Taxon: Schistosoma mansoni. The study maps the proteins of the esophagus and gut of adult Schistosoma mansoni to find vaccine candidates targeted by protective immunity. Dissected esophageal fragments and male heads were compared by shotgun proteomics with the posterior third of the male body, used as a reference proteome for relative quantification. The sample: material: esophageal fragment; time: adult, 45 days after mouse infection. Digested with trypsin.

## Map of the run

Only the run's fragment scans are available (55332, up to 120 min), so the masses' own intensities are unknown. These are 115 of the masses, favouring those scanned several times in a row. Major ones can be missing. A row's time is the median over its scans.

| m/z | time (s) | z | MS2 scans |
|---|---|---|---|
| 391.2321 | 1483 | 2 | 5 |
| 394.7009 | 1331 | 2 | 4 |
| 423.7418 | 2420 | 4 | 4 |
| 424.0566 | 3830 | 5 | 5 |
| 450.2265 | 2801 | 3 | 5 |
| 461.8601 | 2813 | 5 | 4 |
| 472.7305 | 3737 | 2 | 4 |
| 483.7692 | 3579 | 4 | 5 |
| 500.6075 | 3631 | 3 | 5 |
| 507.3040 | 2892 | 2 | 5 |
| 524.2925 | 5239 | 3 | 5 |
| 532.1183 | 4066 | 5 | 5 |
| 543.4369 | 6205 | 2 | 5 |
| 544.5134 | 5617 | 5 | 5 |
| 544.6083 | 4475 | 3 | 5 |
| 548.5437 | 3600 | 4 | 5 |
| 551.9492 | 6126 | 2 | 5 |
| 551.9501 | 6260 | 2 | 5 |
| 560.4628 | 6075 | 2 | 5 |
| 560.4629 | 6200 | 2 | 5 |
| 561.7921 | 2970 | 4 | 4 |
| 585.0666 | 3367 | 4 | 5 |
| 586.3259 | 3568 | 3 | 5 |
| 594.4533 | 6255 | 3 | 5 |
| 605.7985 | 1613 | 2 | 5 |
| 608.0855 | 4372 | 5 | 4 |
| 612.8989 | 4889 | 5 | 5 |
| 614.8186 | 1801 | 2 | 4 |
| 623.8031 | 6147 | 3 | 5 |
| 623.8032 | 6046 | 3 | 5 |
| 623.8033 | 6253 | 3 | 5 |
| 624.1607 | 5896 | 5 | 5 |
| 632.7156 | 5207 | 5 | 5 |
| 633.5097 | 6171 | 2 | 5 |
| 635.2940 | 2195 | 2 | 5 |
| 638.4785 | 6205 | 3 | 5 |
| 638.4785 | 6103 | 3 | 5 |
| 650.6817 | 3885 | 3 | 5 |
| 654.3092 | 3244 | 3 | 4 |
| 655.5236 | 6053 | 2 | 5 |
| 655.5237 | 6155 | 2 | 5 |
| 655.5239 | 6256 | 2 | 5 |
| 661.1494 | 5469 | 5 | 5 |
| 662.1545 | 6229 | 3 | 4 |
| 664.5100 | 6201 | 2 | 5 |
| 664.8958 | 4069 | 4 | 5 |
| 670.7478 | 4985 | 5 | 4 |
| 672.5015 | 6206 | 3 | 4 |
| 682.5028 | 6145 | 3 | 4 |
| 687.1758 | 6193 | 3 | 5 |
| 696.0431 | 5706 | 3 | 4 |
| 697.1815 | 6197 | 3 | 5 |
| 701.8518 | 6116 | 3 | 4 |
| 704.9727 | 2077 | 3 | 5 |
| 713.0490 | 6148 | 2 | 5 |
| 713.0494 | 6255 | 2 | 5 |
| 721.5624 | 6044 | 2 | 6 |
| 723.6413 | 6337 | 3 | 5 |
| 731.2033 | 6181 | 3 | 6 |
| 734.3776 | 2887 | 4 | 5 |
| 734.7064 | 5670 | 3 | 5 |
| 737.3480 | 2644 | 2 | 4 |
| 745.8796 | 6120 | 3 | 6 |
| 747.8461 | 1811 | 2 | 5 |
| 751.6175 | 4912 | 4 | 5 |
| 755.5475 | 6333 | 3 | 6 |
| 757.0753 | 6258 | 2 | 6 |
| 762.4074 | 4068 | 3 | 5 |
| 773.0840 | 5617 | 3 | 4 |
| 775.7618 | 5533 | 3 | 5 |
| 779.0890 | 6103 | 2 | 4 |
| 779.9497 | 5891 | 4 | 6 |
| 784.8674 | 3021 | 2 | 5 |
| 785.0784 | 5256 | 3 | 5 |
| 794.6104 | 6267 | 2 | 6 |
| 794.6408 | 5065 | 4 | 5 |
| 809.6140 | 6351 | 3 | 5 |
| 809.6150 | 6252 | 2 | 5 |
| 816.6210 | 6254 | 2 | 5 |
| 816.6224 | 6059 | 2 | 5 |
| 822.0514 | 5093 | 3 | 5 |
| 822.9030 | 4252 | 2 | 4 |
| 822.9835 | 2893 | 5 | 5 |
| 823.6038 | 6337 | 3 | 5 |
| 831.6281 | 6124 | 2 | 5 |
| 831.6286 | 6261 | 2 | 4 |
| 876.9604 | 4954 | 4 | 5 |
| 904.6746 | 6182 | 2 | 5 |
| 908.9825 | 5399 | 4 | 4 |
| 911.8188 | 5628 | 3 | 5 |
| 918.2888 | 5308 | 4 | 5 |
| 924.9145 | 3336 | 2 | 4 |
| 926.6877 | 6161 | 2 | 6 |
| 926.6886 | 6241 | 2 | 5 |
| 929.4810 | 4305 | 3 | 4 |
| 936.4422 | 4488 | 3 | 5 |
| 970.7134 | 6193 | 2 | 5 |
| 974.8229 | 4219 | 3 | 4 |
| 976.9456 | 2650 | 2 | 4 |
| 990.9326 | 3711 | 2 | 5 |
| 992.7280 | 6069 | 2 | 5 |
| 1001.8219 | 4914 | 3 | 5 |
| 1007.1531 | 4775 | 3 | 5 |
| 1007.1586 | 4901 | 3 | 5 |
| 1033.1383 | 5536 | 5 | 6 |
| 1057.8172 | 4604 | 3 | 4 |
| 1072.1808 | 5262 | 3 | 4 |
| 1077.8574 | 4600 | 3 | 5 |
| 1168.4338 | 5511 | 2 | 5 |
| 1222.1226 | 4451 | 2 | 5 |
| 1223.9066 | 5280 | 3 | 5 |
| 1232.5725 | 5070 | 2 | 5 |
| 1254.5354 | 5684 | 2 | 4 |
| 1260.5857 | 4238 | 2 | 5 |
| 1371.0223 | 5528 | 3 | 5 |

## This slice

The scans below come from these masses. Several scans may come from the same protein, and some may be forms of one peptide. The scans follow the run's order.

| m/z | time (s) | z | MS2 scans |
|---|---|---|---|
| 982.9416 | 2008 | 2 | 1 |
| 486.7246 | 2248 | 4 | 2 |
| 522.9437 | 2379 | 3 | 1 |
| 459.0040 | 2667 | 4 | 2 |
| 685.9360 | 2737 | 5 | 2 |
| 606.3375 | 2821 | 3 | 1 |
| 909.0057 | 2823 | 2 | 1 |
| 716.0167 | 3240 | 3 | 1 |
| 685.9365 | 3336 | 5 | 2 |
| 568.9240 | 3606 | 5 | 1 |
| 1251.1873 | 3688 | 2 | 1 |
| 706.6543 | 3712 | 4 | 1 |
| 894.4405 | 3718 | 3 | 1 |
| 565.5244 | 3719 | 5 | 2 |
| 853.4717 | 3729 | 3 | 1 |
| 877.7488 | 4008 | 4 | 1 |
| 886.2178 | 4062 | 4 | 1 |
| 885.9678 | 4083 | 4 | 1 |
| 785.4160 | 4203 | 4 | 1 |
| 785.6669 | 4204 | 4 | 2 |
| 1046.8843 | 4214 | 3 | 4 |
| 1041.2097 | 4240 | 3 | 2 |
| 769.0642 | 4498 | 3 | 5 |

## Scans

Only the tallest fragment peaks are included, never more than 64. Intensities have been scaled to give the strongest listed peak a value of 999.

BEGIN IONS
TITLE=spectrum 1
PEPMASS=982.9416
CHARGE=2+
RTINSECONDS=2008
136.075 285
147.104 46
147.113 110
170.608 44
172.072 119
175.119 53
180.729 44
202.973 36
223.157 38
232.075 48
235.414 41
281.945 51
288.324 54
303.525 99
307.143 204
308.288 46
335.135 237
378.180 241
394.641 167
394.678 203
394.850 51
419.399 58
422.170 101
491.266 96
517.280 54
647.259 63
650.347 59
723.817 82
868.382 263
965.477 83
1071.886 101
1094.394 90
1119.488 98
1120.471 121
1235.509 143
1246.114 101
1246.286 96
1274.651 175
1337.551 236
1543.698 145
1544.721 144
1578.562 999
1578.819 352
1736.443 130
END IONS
Fragment ions: Y immonium 136.075; y1 147.113; b2 172.072; y2 307.143; b3 335.135; y3 378.180; b4 422.170; y4 491.266; b8 868.382; b12 1337.551; y13 1543.698
Suggested sequence: NGYSPVLDC[Carbamidomethyl]HTAHIAC[Carbamidomethyl]K and a sodium ion in place of a proton (+21.982 Da), position not fixed by the fragments (90%)

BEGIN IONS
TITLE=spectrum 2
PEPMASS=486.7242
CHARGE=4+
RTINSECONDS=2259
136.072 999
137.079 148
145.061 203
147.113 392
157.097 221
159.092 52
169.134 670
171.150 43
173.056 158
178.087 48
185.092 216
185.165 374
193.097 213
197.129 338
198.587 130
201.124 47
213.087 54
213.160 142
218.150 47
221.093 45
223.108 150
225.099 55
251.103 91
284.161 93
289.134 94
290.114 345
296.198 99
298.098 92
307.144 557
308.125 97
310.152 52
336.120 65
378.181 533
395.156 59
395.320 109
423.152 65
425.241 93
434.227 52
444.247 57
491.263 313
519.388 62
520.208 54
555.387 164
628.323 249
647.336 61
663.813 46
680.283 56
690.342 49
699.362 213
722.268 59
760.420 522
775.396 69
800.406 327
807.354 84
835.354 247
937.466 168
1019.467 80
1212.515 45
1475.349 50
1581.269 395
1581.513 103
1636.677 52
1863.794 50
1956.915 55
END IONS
Relative to scan 1, this peptide measures about 21.00 Da lighter. The peaks in common include scan 1's y1, y2, y3 and y4.
Fragment ions: a2 145.061; y1 147.113; b2 173.056; int SPV 284.161; y2-H2O 289.134; y2-NH3 290.114; y2 307.144; a3 308.125; int HTA 310.152; b3 336.120; y3 378.181; a4 395.156; b4 423.152; int PVLD 425.241; y4 491.263; b5 520.208; y5 628.323; y6 699.362; y7 800.406; y8 937.466; y10 1212.515
Suggested sequence: N[Deamidated]GYSPVLDC[Carbamidomethyl]HTAHIAC[Carbamidomethyl]K (98%)

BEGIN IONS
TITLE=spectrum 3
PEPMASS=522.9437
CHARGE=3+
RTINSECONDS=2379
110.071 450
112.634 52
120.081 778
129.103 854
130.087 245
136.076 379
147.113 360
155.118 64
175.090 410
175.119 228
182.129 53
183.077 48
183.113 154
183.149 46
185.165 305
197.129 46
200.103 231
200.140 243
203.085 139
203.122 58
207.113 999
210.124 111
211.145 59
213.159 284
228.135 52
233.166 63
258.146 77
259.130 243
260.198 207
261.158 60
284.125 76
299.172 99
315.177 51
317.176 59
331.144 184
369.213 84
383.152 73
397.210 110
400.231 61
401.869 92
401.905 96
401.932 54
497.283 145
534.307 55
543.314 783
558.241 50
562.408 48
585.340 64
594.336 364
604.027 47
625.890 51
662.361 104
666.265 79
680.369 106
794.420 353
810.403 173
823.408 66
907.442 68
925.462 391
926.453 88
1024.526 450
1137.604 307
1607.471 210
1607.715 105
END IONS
Fragment ions: H immonium 110.071; y1-H2O 129.103; y1-NH3 130.087; y1 147.113; a2 175.090; b2 203.085; y2 260.198; int PGE 284.125; int AQV 299.172; b3 331.144; int MNH 383.152; int PGEI 397.210; y5 543.314; y6-H2O 662.361; y6 680.369; y7 794.420; y8-H2O 907.442; y8 925.462; b9 1024.526; y10 1137.604
Suggested sequence: MAQVIVMNHPGEIK (99%)

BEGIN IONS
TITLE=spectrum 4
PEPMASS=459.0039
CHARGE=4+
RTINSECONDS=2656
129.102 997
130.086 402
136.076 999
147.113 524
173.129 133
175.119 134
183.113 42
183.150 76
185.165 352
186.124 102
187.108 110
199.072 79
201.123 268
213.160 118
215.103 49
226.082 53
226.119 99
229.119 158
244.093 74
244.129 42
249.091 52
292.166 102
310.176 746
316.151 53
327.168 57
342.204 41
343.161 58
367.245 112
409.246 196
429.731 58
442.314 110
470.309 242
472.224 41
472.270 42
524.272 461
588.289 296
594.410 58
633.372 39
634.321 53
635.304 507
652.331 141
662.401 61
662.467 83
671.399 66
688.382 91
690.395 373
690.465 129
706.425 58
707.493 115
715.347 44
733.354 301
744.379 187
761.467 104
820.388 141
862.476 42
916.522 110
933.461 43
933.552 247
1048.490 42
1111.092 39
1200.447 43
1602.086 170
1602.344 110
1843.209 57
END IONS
Fragment ions: y1-H2O 129.102; y1-NH3 130.086; Y immonium 136.076; y1 147.113; b2 249.091; y2-H2O 292.166; y2 310.176; b6-NH3++ 343.161; int PLR 367.245; y3 409.246; b7++ 429.731; y4 524.272; y5-H2O 634.321; y5-NH3 635.304; y5 652.331; y11++ 671.399; int PLRIPL 690.465; y7 862.476
Suggested sequence: M[Oxidation]TDKPLRIPLQDVYK (99%)
Another precursor seems to contribute: RLSLYGVEFHR (3+), giving y1 175.119; b4 470.309; y4 588.289; b5 633.372; b6 690.395; y6 744.379

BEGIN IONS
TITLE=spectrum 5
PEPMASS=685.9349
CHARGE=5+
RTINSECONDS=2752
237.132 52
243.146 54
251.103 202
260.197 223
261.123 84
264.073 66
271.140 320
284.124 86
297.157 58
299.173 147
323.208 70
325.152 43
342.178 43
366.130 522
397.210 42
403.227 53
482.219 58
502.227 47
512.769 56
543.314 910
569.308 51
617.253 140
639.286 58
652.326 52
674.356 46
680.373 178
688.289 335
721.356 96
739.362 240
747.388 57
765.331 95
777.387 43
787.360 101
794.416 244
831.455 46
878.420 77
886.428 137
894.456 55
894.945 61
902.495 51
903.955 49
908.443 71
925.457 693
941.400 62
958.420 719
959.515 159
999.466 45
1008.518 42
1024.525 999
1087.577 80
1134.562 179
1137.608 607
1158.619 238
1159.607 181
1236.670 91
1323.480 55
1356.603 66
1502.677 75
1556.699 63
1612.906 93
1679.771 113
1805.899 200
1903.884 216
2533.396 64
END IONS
Relative to scan 3, this peptide measures about 1858.83 Da heavier. The peaks in common include scan 3's y2, y5, y6, y7, y8 and y10.
Fragment ions: a3 243.146; y2 260.197; b3 271.140; int PGE 284.124; int AQV 299.173; int PPK 323.208; b4-NH3 325.152; b4 342.178; int PGEI 397.210; int VMNH 482.219; y9++ 512.769; y5 543.314; y10++ 569.308; int PPKEAE 652.326; y12-NH3++ 674.356; y6 680.373; y7-NH3 777.387; y7 794.416; y8 925.457; b10-NH3 941.400; b10 958.420; y9 1024.525; y10 1137.608; y11 1236.670
Suggested sequence: GNVAGDSKNDPPKEAESFM[Oxidation]AQVIVMNHPGEIK (90%)
Another precursor seems to contribute: LVAGAGATEIELAR (2+), giving y7 831.455; y8 902.495; y9 959.515; y11 1087.577; y12 1158.619

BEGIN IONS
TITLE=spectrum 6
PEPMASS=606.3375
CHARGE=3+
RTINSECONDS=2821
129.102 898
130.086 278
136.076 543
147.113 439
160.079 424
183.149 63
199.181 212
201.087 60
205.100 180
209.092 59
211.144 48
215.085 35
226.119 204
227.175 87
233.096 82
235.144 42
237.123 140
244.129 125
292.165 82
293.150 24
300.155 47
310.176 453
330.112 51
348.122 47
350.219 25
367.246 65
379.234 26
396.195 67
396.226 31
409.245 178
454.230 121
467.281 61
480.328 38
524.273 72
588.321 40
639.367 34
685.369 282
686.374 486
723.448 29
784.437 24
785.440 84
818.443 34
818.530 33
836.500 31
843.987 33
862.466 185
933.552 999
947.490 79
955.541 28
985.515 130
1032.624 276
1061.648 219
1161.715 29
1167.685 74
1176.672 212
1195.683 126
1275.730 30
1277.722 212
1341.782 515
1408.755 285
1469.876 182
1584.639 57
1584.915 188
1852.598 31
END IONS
Compared with scan 4, the neutral mass is about 16.00 Da lighter. Shared peaks include scan 4's y1, y2, y3, y4 and y7. Shifted by that mass: scan 4's b2 to 233.096.
Fragment ions: y1-H2O 129.102; y1-NH3 130.086; Y immonium 136.076; y1 147.113; a2 205.100; b2-H2O 215.085; b2 233.096; y2-H2O 292.165; y2-NH3 293.150; y2 310.176; b3-H2O 330.112; b3 348.122; int PLR 367.246; y3 409.245; int PLQD 454.230; int PLRI 480.328; y4 524.273; y13-NH3++ 784.437; y7 862.466; b8 955.541; b11-H2O 1275.730; y11 1341.782; b12 1408.755; y12 1469.876; y13 1584.915
Suggested sequence: MTDKPLRIPLQDVYK (99%)

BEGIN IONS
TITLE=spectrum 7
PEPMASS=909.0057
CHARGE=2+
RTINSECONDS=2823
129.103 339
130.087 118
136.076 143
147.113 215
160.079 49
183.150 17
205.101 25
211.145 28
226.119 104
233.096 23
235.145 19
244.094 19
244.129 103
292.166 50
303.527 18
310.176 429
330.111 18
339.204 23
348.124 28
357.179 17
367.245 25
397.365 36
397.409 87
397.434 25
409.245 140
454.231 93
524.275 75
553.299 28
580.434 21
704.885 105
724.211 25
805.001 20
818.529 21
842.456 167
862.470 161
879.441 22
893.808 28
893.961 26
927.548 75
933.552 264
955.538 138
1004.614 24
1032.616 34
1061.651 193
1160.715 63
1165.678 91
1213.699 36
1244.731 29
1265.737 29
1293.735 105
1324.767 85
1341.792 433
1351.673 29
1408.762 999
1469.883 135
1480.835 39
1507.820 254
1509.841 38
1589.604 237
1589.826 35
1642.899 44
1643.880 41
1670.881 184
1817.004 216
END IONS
The same neutral mass as scan 6, at another charge and at about the same time. Recurring here: scan 6's b12, y1, y2, y3, y4, y7, y11 and y12.
Fragment ions: y1-H2O 129.103; y1-NH3 130.087; Y immonium 136.076; y1 147.113; int PL-CO 183.150; a2 205.101; int PL 211.145; b2 233.096; int QD 244.094; int DK 244.129; y2-H2O 292.166; y2 310.176; b3-H2O 330.111; int PLQ 339.204; b3 348.124; int LQD 357.179; int PLR 367.245; y3 409.245; int PLQD 454.231; y4 524.275; int PLQDV 553.299; b12++ 704.885; b7 842.456; y7 862.470; a8 927.548; b8 955.538; b10 1165.678; y10 1244.731; a11 1265.737; b11 1293.735; y11-NH3 1324.767; y11 1341.792; b12 1408.762; y12 1469.883; b13 1507.820; a14 1642.899; b14 1670.881; p 1817.004
Suggested sequence: MTDKPLRIPLQDVYK (99%)

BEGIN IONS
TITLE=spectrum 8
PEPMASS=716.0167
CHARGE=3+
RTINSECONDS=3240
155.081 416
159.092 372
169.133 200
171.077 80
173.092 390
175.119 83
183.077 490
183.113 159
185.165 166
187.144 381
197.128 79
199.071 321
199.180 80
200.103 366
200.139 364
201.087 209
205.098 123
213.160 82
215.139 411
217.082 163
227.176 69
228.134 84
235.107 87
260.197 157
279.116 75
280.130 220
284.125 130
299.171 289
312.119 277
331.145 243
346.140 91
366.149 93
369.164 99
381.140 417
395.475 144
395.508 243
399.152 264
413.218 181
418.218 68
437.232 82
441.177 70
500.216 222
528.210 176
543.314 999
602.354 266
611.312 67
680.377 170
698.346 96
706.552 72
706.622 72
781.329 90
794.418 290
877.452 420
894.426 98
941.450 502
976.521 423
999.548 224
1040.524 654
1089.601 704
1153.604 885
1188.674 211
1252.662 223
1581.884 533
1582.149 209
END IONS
Compared with scan 5, this peptide measures about 1279.61 Da lighter. The peaks in common include scan 5's y2, y5, y6 and y7.
Fragment ions: a2 173.092; b2-H2O 183.077; b2 201.087; y2 260.197; int PGE 284.125; int AQV 299.171; b3-H2O 312.119; int MAQ 331.145; int SFM 366.149; b4-H2O 399.152; y5 543.314; y6 680.377; y7 794.418; y8-CH4SO 877.452; y8 941.450; y9-CH4SO 976.521; y9 1040.524; y10-CH4SO 1089.601; y10 1153.604; y11-CH4SO 1188.674; y11 1252.662
Suggested sequence: EAESFMAQVIVM[Oxidation]NHPGEIK (99%)

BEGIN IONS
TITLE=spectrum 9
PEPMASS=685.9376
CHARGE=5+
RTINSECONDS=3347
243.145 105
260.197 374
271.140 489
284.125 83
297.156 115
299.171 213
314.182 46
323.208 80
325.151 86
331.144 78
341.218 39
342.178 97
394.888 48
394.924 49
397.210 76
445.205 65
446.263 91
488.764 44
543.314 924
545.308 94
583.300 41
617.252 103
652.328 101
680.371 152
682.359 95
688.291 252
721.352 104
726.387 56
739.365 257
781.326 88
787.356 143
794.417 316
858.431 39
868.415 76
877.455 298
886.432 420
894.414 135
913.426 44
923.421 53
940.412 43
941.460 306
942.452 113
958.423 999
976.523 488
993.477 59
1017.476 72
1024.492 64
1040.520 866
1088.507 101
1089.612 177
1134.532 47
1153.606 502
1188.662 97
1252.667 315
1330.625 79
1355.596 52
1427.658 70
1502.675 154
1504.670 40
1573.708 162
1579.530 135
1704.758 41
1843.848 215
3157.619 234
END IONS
Same precursor as scan 5, but 10 min later. A modification may sit on another residue here, which would move the fragments between the two sites. Recurring here: scan 5's b3, b4, b10, y2, y5, y6 and y7.
Fragment ions: a3 243.145; y2 260.197; b3 271.140; int PGE 284.125; int AQV 299.171; a4 314.182; int PPK 323.208; b4-NH3 325.151; int MAQ 331.144; int QVI 341.218; b4 342.178; int PGEI 397.210; int DSKN 445.205; y4 446.263; y5 543.314; int PPKEAE 652.328; y6 680.371; y12-NH3++ 682.359; y13++ 726.387; y7 794.417; y8-CH4SO 877.455; b18-H2O++ 913.426; b10-H2O 940.412; y8 941.460; b10 958.423; y9-CH4SO 976.523; y9 1040.520; y10-CH4SO 1089.612; y10 1153.606; y11 1252.667; b18 1843.848
Suggested sequence: GNVAGDSKNDPPKEAESFMAQVIVM[Oxidation]NHPGEIK (90%)

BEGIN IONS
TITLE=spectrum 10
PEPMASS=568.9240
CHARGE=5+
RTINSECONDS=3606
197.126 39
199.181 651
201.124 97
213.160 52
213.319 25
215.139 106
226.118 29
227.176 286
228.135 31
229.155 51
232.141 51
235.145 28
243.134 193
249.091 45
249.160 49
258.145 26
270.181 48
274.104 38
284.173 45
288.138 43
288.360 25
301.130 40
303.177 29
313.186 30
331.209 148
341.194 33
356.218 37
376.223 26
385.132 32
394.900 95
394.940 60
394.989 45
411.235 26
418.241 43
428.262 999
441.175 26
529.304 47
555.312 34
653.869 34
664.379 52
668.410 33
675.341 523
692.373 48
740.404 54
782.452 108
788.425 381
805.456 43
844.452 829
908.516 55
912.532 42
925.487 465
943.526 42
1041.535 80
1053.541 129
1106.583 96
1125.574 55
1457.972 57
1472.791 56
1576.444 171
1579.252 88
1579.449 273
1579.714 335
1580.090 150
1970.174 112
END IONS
Fragment ions: y2 232.141; b2 249.091; y3 331.209; y4-NH3 411.235; y4 428.262; y10 912.532
Suggested sequence: M[Oxidation]TDKPLRIPLQDVYKIGGIGTVPVGR with an M+1 precursor (45%)

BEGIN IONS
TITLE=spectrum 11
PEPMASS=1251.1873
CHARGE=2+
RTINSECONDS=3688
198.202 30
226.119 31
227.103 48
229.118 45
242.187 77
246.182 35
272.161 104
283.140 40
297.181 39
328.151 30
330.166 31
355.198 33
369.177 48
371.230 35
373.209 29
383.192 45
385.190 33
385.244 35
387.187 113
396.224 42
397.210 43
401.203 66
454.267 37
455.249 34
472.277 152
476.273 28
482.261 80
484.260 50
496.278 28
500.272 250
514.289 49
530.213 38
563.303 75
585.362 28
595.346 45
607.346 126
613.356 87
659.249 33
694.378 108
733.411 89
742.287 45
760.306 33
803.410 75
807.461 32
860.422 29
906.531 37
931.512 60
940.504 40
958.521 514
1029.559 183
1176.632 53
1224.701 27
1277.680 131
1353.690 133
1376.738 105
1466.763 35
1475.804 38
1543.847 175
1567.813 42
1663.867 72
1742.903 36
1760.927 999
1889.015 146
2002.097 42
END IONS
Fragment ions: int PQ 226.119; b2 229.118; int IK 242.187; y2 246.182; int TGI 272.161; int PQG 283.140; b3 330.166; b4-H2O 369.177; int PGMV 385.190; int TGII 385.244; b4 387.187; int PQGL 396.224; int ETGI 401.203; a5 472.277; y4 476.273; b5-H2O 482.261; int PGMVV 484.260; b5 500.272; y5 563.303; a6 585.362; b6-H2O 595.346; b6 613.356; y7 733.411; y9-H2O 940.504; y9 958.521; y10 1029.559; y11 1176.632; b12 1224.701; y12 1277.680; y13 1376.738; y14 1475.804; b15 1543.847; y16 1663.867; y17-H2O 1742.903; y17 1760.927; y18 1889.015; y19 2002.097
Suggested sequence: VETGIIKPGMVVTFAPQGLSTEVK (99%)
Another precursor seems to contribute: YLPETSDETIGSTSDVISPLSYK (2+), giving y3 397.210; y5 607.346; y6 694.378; y7 807.461; y8 906.531; y13 1353.690; y15 1567.813

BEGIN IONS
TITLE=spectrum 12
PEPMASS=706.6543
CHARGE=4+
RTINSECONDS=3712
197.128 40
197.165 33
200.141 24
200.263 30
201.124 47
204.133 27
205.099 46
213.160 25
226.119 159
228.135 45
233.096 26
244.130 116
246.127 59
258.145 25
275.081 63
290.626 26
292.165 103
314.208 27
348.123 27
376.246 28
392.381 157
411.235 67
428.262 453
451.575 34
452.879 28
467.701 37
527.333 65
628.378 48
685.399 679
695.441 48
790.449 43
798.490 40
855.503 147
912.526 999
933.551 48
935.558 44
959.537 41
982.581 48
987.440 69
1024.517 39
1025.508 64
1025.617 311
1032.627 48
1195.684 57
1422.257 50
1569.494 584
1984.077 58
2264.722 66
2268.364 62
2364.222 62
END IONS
Fragment ions: int VP 197.128; int TV 201.124; a2 205.099; int IGG 228.135; b2 233.096; int DK 244.130; int GTV 258.145; int YK 292.165; b3 348.123; y4-NH3 411.235; y4 428.262; y5 527.333; y6 628.378; y7 685.399; y8 798.490; y9 855.503; y10 912.526; y19-H2O++ 982.581; y11 1025.617
Suggested sequence: MTDKPLRIPLQDVYKIGGIGTVPVGR (90%)

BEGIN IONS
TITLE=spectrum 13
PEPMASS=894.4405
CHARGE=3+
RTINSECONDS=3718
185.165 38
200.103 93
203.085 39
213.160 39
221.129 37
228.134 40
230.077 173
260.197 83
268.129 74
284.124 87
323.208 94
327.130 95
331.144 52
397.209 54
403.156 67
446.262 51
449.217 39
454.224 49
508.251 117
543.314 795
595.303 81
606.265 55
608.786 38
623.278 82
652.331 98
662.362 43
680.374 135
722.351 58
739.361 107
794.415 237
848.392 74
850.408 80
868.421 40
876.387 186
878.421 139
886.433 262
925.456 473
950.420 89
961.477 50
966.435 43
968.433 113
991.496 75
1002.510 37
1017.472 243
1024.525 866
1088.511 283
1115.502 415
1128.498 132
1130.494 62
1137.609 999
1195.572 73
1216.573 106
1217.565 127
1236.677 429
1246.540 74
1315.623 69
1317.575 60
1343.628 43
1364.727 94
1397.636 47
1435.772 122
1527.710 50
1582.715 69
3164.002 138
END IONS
Compared with scan 3, the neutral mass is about 1114.49 Da heavier. Shared peaks include scan 3's y2, y5, y6, y7, y8 and y10. Moved by the same mass: scan 3's b2 to 1317.575 (b12 here).
Fragment ions: int VI-CO 185.165; int AQ 200.103; int MA 203.085; int VI 213.160; int QV 228.134; b2 230.077; y2 260.197; b5-NH3++ 268.129; int PGE 284.124; int PPK 323.208; b3 327.130; int MAQ 331.144; int PGEI 397.209; y4 446.262; y8-H2O++ 454.224; y5 543.314; int PPKEAE 652.331; y6-H2O 662.362; y6 680.374; y7 794.415; y8 925.456; b9-H2O 950.420; b9 968.433; y9 1024.525; b10 1115.502; y10 1137.609; y11 1236.677; b11 1246.540; b12 1317.575; y12 1364.727; y13 1435.772
Suggested sequence: NDPPKEAESFMAQVIVMNHPGEIK (99%)

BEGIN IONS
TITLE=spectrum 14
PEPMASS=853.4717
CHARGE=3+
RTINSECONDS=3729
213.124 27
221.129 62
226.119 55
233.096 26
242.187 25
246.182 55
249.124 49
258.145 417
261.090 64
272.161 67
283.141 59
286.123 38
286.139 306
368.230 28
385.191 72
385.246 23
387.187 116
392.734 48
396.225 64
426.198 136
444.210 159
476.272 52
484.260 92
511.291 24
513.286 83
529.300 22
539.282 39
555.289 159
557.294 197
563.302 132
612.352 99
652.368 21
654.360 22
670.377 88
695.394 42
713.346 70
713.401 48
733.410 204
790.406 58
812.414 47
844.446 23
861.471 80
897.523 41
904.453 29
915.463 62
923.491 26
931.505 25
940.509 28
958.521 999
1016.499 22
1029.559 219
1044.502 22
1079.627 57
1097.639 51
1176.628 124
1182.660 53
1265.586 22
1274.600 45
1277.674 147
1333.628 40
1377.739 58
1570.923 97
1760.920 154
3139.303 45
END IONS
Relative to scan 11, the neutral mass is about 57.03 Da heavier. Shared peaks include that scan's y4, y5, y7, y9, y10, y11, y12 and y17. Shifted by that mass: that scan's b4 to 444.210, b5 to 557.294, b6 to 670.377.
Fragment ions: int TF-CO 221.129; int PQ 226.119; int IK 242.187; y2 246.182; int TF 249.124; a2 258.145; int TGI 272.161; int PQG 283.141; int PGM 286.123; b2 286.139; int PGMV 385.191; int TGII 385.246; b3 387.187; int PQGL 396.225; b4-H2O 426.198; b4 444.210; y4 476.272; int PGMVV 484.260; a5 529.300; b5-H2O 539.282; b5 557.294; y5 563.302; b6-H2O 652.368; b6 670.377; y7 733.410; y8-NH3 844.446; y8 861.471; y9-H2O 940.509; y9 958.521; y10 1029.559; y11 1176.628; b11 1182.660; y12 1277.674; y17 1760.920
Suggested sequence: [Carbamidomethyl]-VETGIIKPGMVVTFAPQGLSTEVK (75%)

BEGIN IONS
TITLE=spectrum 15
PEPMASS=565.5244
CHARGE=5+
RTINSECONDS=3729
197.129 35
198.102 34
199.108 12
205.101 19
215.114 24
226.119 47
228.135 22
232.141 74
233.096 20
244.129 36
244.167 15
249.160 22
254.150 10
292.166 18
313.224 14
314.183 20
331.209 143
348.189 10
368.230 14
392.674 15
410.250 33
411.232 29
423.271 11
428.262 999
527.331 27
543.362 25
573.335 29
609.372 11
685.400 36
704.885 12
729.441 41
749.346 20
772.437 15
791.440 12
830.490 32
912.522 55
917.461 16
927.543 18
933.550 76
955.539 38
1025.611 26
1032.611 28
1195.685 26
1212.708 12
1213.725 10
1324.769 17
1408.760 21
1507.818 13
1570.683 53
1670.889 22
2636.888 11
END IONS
The same neutral mass as scan 12, at another charge and at about the same time. The peaks in common include that scan's b2, y4, y5, y7, y10 and y11.
Fragment ions: int VP 197.129; a2 205.101; y2-NH3 215.114; int IGG 228.135; y2 232.141; b2 233.096; int DK 244.129; int PVG 254.150; int YK 292.166; y3-NH3 314.183; y3 331.209; y4-H2O 410.250; y4-NH3 411.232; y4 428.262; y5 527.331; y7 685.400; b12++ 704.885; y10 912.522; a8 927.543; b8 955.539; y11 1025.611; b12 1408.760; b13 1507.818; b14 1670.889
Suggested sequence: MTDKPLRIPLQDVYKIGGIGTVPVGR (90%)

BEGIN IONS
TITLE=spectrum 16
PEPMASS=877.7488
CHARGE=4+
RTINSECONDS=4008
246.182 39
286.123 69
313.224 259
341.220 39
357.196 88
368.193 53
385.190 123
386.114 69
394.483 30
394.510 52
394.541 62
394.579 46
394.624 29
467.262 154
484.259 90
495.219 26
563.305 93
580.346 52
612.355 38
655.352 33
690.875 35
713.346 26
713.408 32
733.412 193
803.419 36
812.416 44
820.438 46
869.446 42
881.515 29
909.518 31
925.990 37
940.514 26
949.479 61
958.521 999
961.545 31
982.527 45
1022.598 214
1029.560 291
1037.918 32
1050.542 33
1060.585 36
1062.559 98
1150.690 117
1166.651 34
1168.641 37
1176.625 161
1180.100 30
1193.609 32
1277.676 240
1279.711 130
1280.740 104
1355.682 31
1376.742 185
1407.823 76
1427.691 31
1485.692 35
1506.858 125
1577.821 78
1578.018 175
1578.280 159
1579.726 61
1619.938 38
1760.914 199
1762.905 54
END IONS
Against scan 11, the neutral mass is about 1006.61 Da heavier. The peaks in common include scan 11's y5, y7, y9, y10, y11, y12, y13 and y17. Shifted by that mass: scan 11's b5 to 1506.858 (b16 here), b6 to 1619.938 (b17 here).
Fragment ions: y2 246.182; int PGM 286.123; a4 313.224; b4 341.220; int PGMV 385.190; int PGMVV 484.259; y5 563.305; b7-H2O 580.346; y7 733.412; y9-H2O 940.514; y9 958.521; y10 1029.560; y11 1176.625; y12 1277.676; y13 1376.742; b16 1506.858; b17 1619.938; y17 1760.914
Suggested sequence: IGGIGTVPVGRVETGIIKPGMVVTFAPQGLSTEVK (90%)

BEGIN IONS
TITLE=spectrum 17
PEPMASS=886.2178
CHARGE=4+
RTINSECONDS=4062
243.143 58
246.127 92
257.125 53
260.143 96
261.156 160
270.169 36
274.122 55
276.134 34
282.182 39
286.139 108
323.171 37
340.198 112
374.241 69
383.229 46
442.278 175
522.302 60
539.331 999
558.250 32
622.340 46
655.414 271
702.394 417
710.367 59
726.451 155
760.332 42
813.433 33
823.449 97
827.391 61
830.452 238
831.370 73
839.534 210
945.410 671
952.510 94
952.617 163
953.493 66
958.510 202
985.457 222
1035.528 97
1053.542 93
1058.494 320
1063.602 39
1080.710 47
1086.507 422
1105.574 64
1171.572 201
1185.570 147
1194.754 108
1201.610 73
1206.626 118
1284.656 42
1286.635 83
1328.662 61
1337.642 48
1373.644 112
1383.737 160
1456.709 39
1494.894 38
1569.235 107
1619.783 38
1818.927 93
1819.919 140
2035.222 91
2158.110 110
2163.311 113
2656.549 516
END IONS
Fragment ions: int NK 243.143; a2 246.127; int QQ 257.125; y5++ 270.169; b2 274.122; int FQ 276.134; int PNK 340.198; y4 442.278; y5-NH3 522.302; y5 539.331; y6 702.394; int PNKPLC[Carbamidomethyl] 710.367; b7 760.332; y7-NH3 813.433; y7 830.452; b8 831.370; b9 945.410; y8 958.510; b10 1058.494; y9 1105.574; b11 1171.572; y10 1206.626; b12 1284.656; b13 1383.737; y15 1818.927; y15 isotope 1819.919; y18 2158.110
Suggested sequence: C[Carbamidomethyl]IKN[Deamidated]GDAANILLVPNKPLC[Carbamidomethyl]LETFQQYPPLGR with an M+1 precursor (90%)

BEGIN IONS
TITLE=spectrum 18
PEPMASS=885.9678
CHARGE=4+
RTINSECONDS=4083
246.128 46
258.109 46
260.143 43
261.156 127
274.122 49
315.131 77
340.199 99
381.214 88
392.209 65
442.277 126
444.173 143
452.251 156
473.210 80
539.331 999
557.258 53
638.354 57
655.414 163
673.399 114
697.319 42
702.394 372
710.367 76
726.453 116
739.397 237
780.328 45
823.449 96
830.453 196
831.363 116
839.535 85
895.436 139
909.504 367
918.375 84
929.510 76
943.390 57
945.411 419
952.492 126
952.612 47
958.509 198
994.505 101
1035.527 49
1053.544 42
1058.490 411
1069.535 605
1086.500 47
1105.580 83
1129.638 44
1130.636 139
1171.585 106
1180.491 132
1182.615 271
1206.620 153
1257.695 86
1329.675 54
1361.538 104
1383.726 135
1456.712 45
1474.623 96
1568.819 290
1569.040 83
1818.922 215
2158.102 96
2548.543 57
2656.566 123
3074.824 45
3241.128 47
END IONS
Fragment ions: a2 246.128; int DAA 258.109; b2 274.122; int GDAA 315.131; int PNK 340.199; y4 442.277; b9++ 473.210; y5 539.331; y6 702.394; int PNKPLC[Carbamidomethyl] 710.367; y7 830.453; b8 831.363; b9 945.411; y8 958.509; b10 1058.490; y9 1105.580; b11 1171.585; y10 1206.620; b13 1383.726; y15 1818.922; y18 2158.102
Suggested sequence: C[Carbamidomethyl]IKN[Deamidated]GDAANILLVPNKPLC[Carbamidomethyl]LETFQQYPPLGR (80%)

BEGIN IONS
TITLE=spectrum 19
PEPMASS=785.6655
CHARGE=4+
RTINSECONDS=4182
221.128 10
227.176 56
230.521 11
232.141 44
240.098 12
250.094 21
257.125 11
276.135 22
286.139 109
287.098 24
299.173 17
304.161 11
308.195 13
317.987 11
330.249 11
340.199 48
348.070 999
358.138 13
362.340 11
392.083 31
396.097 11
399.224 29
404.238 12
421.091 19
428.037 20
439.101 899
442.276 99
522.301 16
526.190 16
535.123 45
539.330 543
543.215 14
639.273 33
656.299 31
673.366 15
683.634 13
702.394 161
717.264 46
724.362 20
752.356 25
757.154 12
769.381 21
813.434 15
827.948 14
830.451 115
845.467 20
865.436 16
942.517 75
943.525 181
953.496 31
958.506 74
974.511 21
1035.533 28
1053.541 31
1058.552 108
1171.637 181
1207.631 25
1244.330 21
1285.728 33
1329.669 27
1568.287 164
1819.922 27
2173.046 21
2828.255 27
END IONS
Fragment ions: y2 232.141; int AAN 257.125; b3 287.098; int ANI 299.173; int PPL 308.195; int PNK 340.199; b4 358.138; y4 442.276; y5-NH3 522.301; b6-NH3 526.190; y5 539.330; b6 543.215; b7-NH3 639.273; b7 656.299; y6 702.394; b8-NH3 752.356; b8 769.381; y7-NH3 813.434; y7 830.451; b9-NH3 865.436; y8 958.506
Suggested sequence: NGDAANILLVPNKPLC[Carbamidomethyl]LETFQQYPPLGR with an M+1 precursor (70%) or NGDAANILLVPN[Deamidated]KPLC[Carbamidomethyl]LETFQQYPPLGR (10%)

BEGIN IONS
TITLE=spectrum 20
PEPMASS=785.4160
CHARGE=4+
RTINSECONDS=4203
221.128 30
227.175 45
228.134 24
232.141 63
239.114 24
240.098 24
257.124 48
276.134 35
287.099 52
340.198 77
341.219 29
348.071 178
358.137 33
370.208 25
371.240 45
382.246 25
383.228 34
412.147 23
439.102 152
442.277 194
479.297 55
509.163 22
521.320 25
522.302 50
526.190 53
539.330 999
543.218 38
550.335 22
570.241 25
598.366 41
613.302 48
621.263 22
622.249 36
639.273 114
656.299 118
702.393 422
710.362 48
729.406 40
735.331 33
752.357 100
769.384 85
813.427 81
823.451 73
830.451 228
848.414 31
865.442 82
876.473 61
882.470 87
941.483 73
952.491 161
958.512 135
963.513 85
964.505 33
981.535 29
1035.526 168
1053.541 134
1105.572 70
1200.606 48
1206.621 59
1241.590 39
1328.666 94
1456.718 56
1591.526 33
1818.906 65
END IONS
Fragment ions: int IL 227.175; int NI 228.134; y2 232.141; int QQ 257.124; int FQ 276.134; b3 287.099; int PNK 340.198; int NIL 341.219; b4 358.137; int AANI 370.208; b5-NH3 412.147; y4 442.277; y5-NH3 522.302; b6-NH3 526.190; y5 539.330; b6 543.218; int PNKPL 550.335; int PLC[Carbamidomethyl]LE 613.302; b7-NH3 639.273; b7 656.299; y6 702.393; int PNKPLC[Carbamidomethyl] 710.362; b8-NH3 752.357; b8 769.384; y7-NH3 813.427; y7 830.451; b9-NH3 865.442; b9 882.470; y8-NH3 941.483; y8 958.512; b10-NH3 964.505; b10 981.535; y9 1105.572; y10 1206.621; y15 1818.906
Suggested sequence: NGDAANILLVPNKPLC[Carbamidomethyl]LETFQQYPPLGR (99%)

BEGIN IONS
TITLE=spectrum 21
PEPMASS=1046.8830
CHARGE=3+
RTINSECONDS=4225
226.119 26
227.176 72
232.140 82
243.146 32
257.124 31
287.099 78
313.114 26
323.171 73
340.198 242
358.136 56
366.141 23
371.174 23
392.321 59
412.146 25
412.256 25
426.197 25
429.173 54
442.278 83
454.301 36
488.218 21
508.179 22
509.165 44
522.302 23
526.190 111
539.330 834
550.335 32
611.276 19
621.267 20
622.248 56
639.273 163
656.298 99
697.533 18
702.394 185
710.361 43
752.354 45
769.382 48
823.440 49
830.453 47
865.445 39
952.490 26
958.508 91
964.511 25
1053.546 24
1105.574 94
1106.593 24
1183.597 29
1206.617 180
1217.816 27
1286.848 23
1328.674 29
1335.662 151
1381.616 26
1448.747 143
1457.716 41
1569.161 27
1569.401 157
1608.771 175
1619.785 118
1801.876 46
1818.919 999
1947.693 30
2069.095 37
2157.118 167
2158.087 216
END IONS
Same neutral mass as scan 20, in a different charge state and at about the same time. Shared peaks include scan 20's y4, y5, y6, y7, y8, y9, y10 and y15.
Fragment ions: int IL 227.176; y2 232.140; int NK 243.146; int QQ 257.124; b3 287.099; int PNK 340.198; b4 358.136; int PLC[Carbamidomethyl] 371.174; b5-NH3 412.146; int ANIL 412.256; b5 429.173; y4 442.278; int NILL 454.301; y5-NH3 522.302; b6-NH3 526.190; y5 539.330; int PNKPL 550.335; b7-NH3 639.273; b7 656.298; y6 702.394; int PNKPLC[Carbamidomethyl] 710.361; b8-NH3 752.354; b8 769.382; y7 830.453; b9-NH3 865.445; y8 958.508; b10-NH3 964.511; y9 1105.574; y10 1206.617; y11 1335.662; y12 1448.747; y13 1608.771; y15-NH3 1801.876; y15 1818.919; y18 2158.087
Suggested sequence: NGDAANILLVPNKPLC[Carbamidomethyl]LETFQQYPPLGR (99%)

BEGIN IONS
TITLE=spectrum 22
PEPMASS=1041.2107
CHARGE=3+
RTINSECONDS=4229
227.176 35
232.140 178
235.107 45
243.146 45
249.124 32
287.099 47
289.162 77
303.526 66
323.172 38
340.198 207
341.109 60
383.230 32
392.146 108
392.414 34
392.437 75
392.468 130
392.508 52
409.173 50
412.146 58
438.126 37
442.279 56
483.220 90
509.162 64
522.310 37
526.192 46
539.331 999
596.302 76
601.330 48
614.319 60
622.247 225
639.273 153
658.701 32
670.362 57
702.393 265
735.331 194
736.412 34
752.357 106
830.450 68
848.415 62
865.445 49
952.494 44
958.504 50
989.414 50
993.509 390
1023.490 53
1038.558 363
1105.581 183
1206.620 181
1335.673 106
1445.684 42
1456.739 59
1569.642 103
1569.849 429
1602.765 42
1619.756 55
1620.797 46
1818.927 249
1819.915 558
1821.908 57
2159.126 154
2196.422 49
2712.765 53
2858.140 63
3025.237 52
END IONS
Relative to scan 21, the neutral mass is about 17.02 Da lighter. Shared peaks include scan 21's y5, y6, y7, y8, y9, y10, y11 and y15. Shifted by that mass: scan 21's b7 to 639.273, b8 to 752.357.
Fragment ions: int IL 227.176; y2 232.140; int NK 243.146; int TF 249.124; b3 287.099; int PNK 340.198; b4-NH3 341.109; b5-NH3 412.146; y4 442.279; b6-NH3 509.162; y5-NH3 522.310; b6 526.192; y5 539.331; b7-NH3 622.247; b7 639.273; y6 702.393; b8-NH3 735.331; b8 752.357; y7 830.450; b9-NH3 848.415; b9 865.445; y8 958.504; y9 1105.581; y10 1206.620; y11 1335.673; y15 1818.927
Suggested sequence: NGDAAN[Ammonia-loss]ILLVPNKPLC[Carbamidomethyl]LETFQQYPPLGR (55%) or N[Ammonia-loss]GDAANILLVPNKPLC[Carbamidomethyl]LETFQQYPPLGR (10%)
The doubt is over which residue is modified.

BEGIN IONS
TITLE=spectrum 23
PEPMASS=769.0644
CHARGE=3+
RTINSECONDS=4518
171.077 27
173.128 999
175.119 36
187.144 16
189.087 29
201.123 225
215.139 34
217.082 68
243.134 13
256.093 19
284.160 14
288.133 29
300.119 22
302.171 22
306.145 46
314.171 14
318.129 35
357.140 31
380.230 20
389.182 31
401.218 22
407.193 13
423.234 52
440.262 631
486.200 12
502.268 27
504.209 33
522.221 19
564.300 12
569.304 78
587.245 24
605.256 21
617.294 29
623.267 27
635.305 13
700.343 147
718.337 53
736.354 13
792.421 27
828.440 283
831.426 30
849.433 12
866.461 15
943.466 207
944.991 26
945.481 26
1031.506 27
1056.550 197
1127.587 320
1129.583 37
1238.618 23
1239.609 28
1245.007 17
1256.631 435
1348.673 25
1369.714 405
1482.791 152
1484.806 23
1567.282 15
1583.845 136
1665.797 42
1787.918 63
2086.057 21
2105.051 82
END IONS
Fragment ions: a2 173.128; y1 175.119; int TL-CO 187.144; int TD-CO 189.087; b2 201.123; int TL 215.139; int TD 217.082; int LE 243.134; b3-H2O 284.160; int TGF-H2O 288.133; int TDT-H2O 300.119; b3 302.171; int TGF 306.145; int LEA 314.171; int TDT 318.129; int KME 389.182; int TGFT 407.193; y4-NH3 423.234; y4 440.262; int DKME 504.209; y10++ 564.300; y5 569.304; y6 700.343; y14++ 792.421; y7 828.440; y8 943.466; y17++ 944.991; y9 1056.550; y10 1127.587; y11-H2O 1238.618; y11-NH3 1239.609; y11 1256.631; y12 1369.714; y13 1482.791; y14 1583.845; y19 2105.051
Suggested sequence: TVTDTGFTLLEALDKMEPPAR (99%)

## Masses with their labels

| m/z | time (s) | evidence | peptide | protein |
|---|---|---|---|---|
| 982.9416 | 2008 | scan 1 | NGYSPVLDC[Carbamidomethyl]HTAHIAC[Carbamidomethyl]K + a sodium ion in place of a proton (+21.982 Da) (site open) | Elongation factor 1-alpha (G4VAD2) |
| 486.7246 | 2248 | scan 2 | N[Deamidated]GYSPVLDC[Carbamidomethyl]HTAHIAC[Carbamidomethyl]K | Elongation factor 1-alpha (G4VAD2) |
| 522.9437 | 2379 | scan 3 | MAQVIVMNHPGEIK | Elongation factor 1-alpha (G4VAD2) |
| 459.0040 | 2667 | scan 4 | M[Oxidation]TDKPLRIPLQDVYK | Elongation factor 1-alpha (G4VAD2) |
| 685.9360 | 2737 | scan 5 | GNVAGDSKNDPPKEAESFM[Oxidation]AQVIVMNHPGEIK | Elongation factor 1-alpha (G4VAD2) |
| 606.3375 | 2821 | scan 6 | MTDKPLRIPLQDVYK | Elongation factor 1-alpha (G4VAD2) |
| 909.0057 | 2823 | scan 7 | MTDKPLRIPLQDVYK | Elongation factor 1-alpha (G4VAD2) |
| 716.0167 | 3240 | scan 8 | EAESFMAQVIVM[Oxidation]NHPGEIK | Elongation factor 1-alpha (G4VAD2) |
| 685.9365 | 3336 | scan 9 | GNVAGDSKNDPPKEAESFMAQVIVM[Oxidation]NHPGEIK | Elongation factor 1-alpha (G4VAD2) |
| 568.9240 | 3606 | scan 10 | M[Oxidation]TDKPLRIPLQDVYKIGGIGTVPVGR with an M+1 precursor (only a guess) | Elongation factor 1-alpha (G4VAD2), if the peptide is right |
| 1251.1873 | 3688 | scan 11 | VETGIIKPGMVVTFAPQGLSTEVK | Elongation factor 1-alpha (G4VAD2) |
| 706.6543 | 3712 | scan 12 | MTDKPLRIPLQDVYKIGGIGTVPVGR | Elongation factor 1-alpha (G4VAD2) |
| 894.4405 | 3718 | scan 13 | NDPPKEAESFMAQVIVMNHPGEIK | Elongation factor 1-alpha (G4VAD2) |
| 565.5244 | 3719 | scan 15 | MTDKPLRIPLQDVYKIGGIGTVPVGR | Elongation factor 1-alpha (G4VAD2) |
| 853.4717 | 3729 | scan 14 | [Carbamidomethyl]-VETGIIKPGMVVTFAPQGLSTEVK (uncertain) | Elongation factor 1-alpha (G4VAD2), if the peptide is right |
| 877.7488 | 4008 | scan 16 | IGGIGTVPVGRVETGIIKPGMVVTFAPQGLSTEVK | Elongation factor 1-alpha (G4VAD2) |
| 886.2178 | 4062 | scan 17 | C[Carbamidomethyl]IKN[Deamidated]GDAANILLVPNKPLC[Carbamidomethyl]LETFQQYPPLGR with an M+1 precursor | Elongation factor 1-alpha (G4VAD2) |
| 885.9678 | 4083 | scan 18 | C[Carbamidomethyl]IKN[Deamidated]GDAANILLVPNKPLC[Carbamidomethyl]LETFQQYPPLGR (uncertain) | Elongation factor 1-alpha (G4VAD2), if the peptide is right |
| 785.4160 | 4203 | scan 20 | NGDAANILLVPNKPLC[Carbamidomethyl]LETFQQYPPLGR | Elongation factor 1-alpha (G4VAD2) |
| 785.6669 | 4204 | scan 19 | NGDAANILLVPNKPLC[Carbamidomethyl]LETFQQYPPLGR with an M+1 precursor (uncertain) | Elongation factor 1-alpha (G4VAD2), if the peptide is right |
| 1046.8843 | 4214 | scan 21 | NGDAANILLVPNKPLC[Carbamidomethyl]LETFQQYPPLGR | Elongation factor 1-alpha (G4VAD2) |
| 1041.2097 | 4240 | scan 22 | NGDAAN[Ammonia-loss]ILLVPNKPLC[Carbamidomethyl]LETFQQYPPLGR (uncertain) | Elongation factor 1-alpha (G4VAD2), if the peptide is right |
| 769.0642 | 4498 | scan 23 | TVTDTGFTLLEALDKMEPPAR | Elongation factor 1-alpha (G4VAD2) |

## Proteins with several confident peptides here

- Scans 1, 2, 3, 4, 5, 6, 7, 8, 9, 11, 12, 13, 15, 16, 17, 20, 21 and 23: 12 peptides of Elongation factor 1-alpha (G4VAD2). These scans cover residues 224-294, 327-375 and 397-427 of its 465 residues. Scans 10, 14, 18, 19 and 22 may belong here too.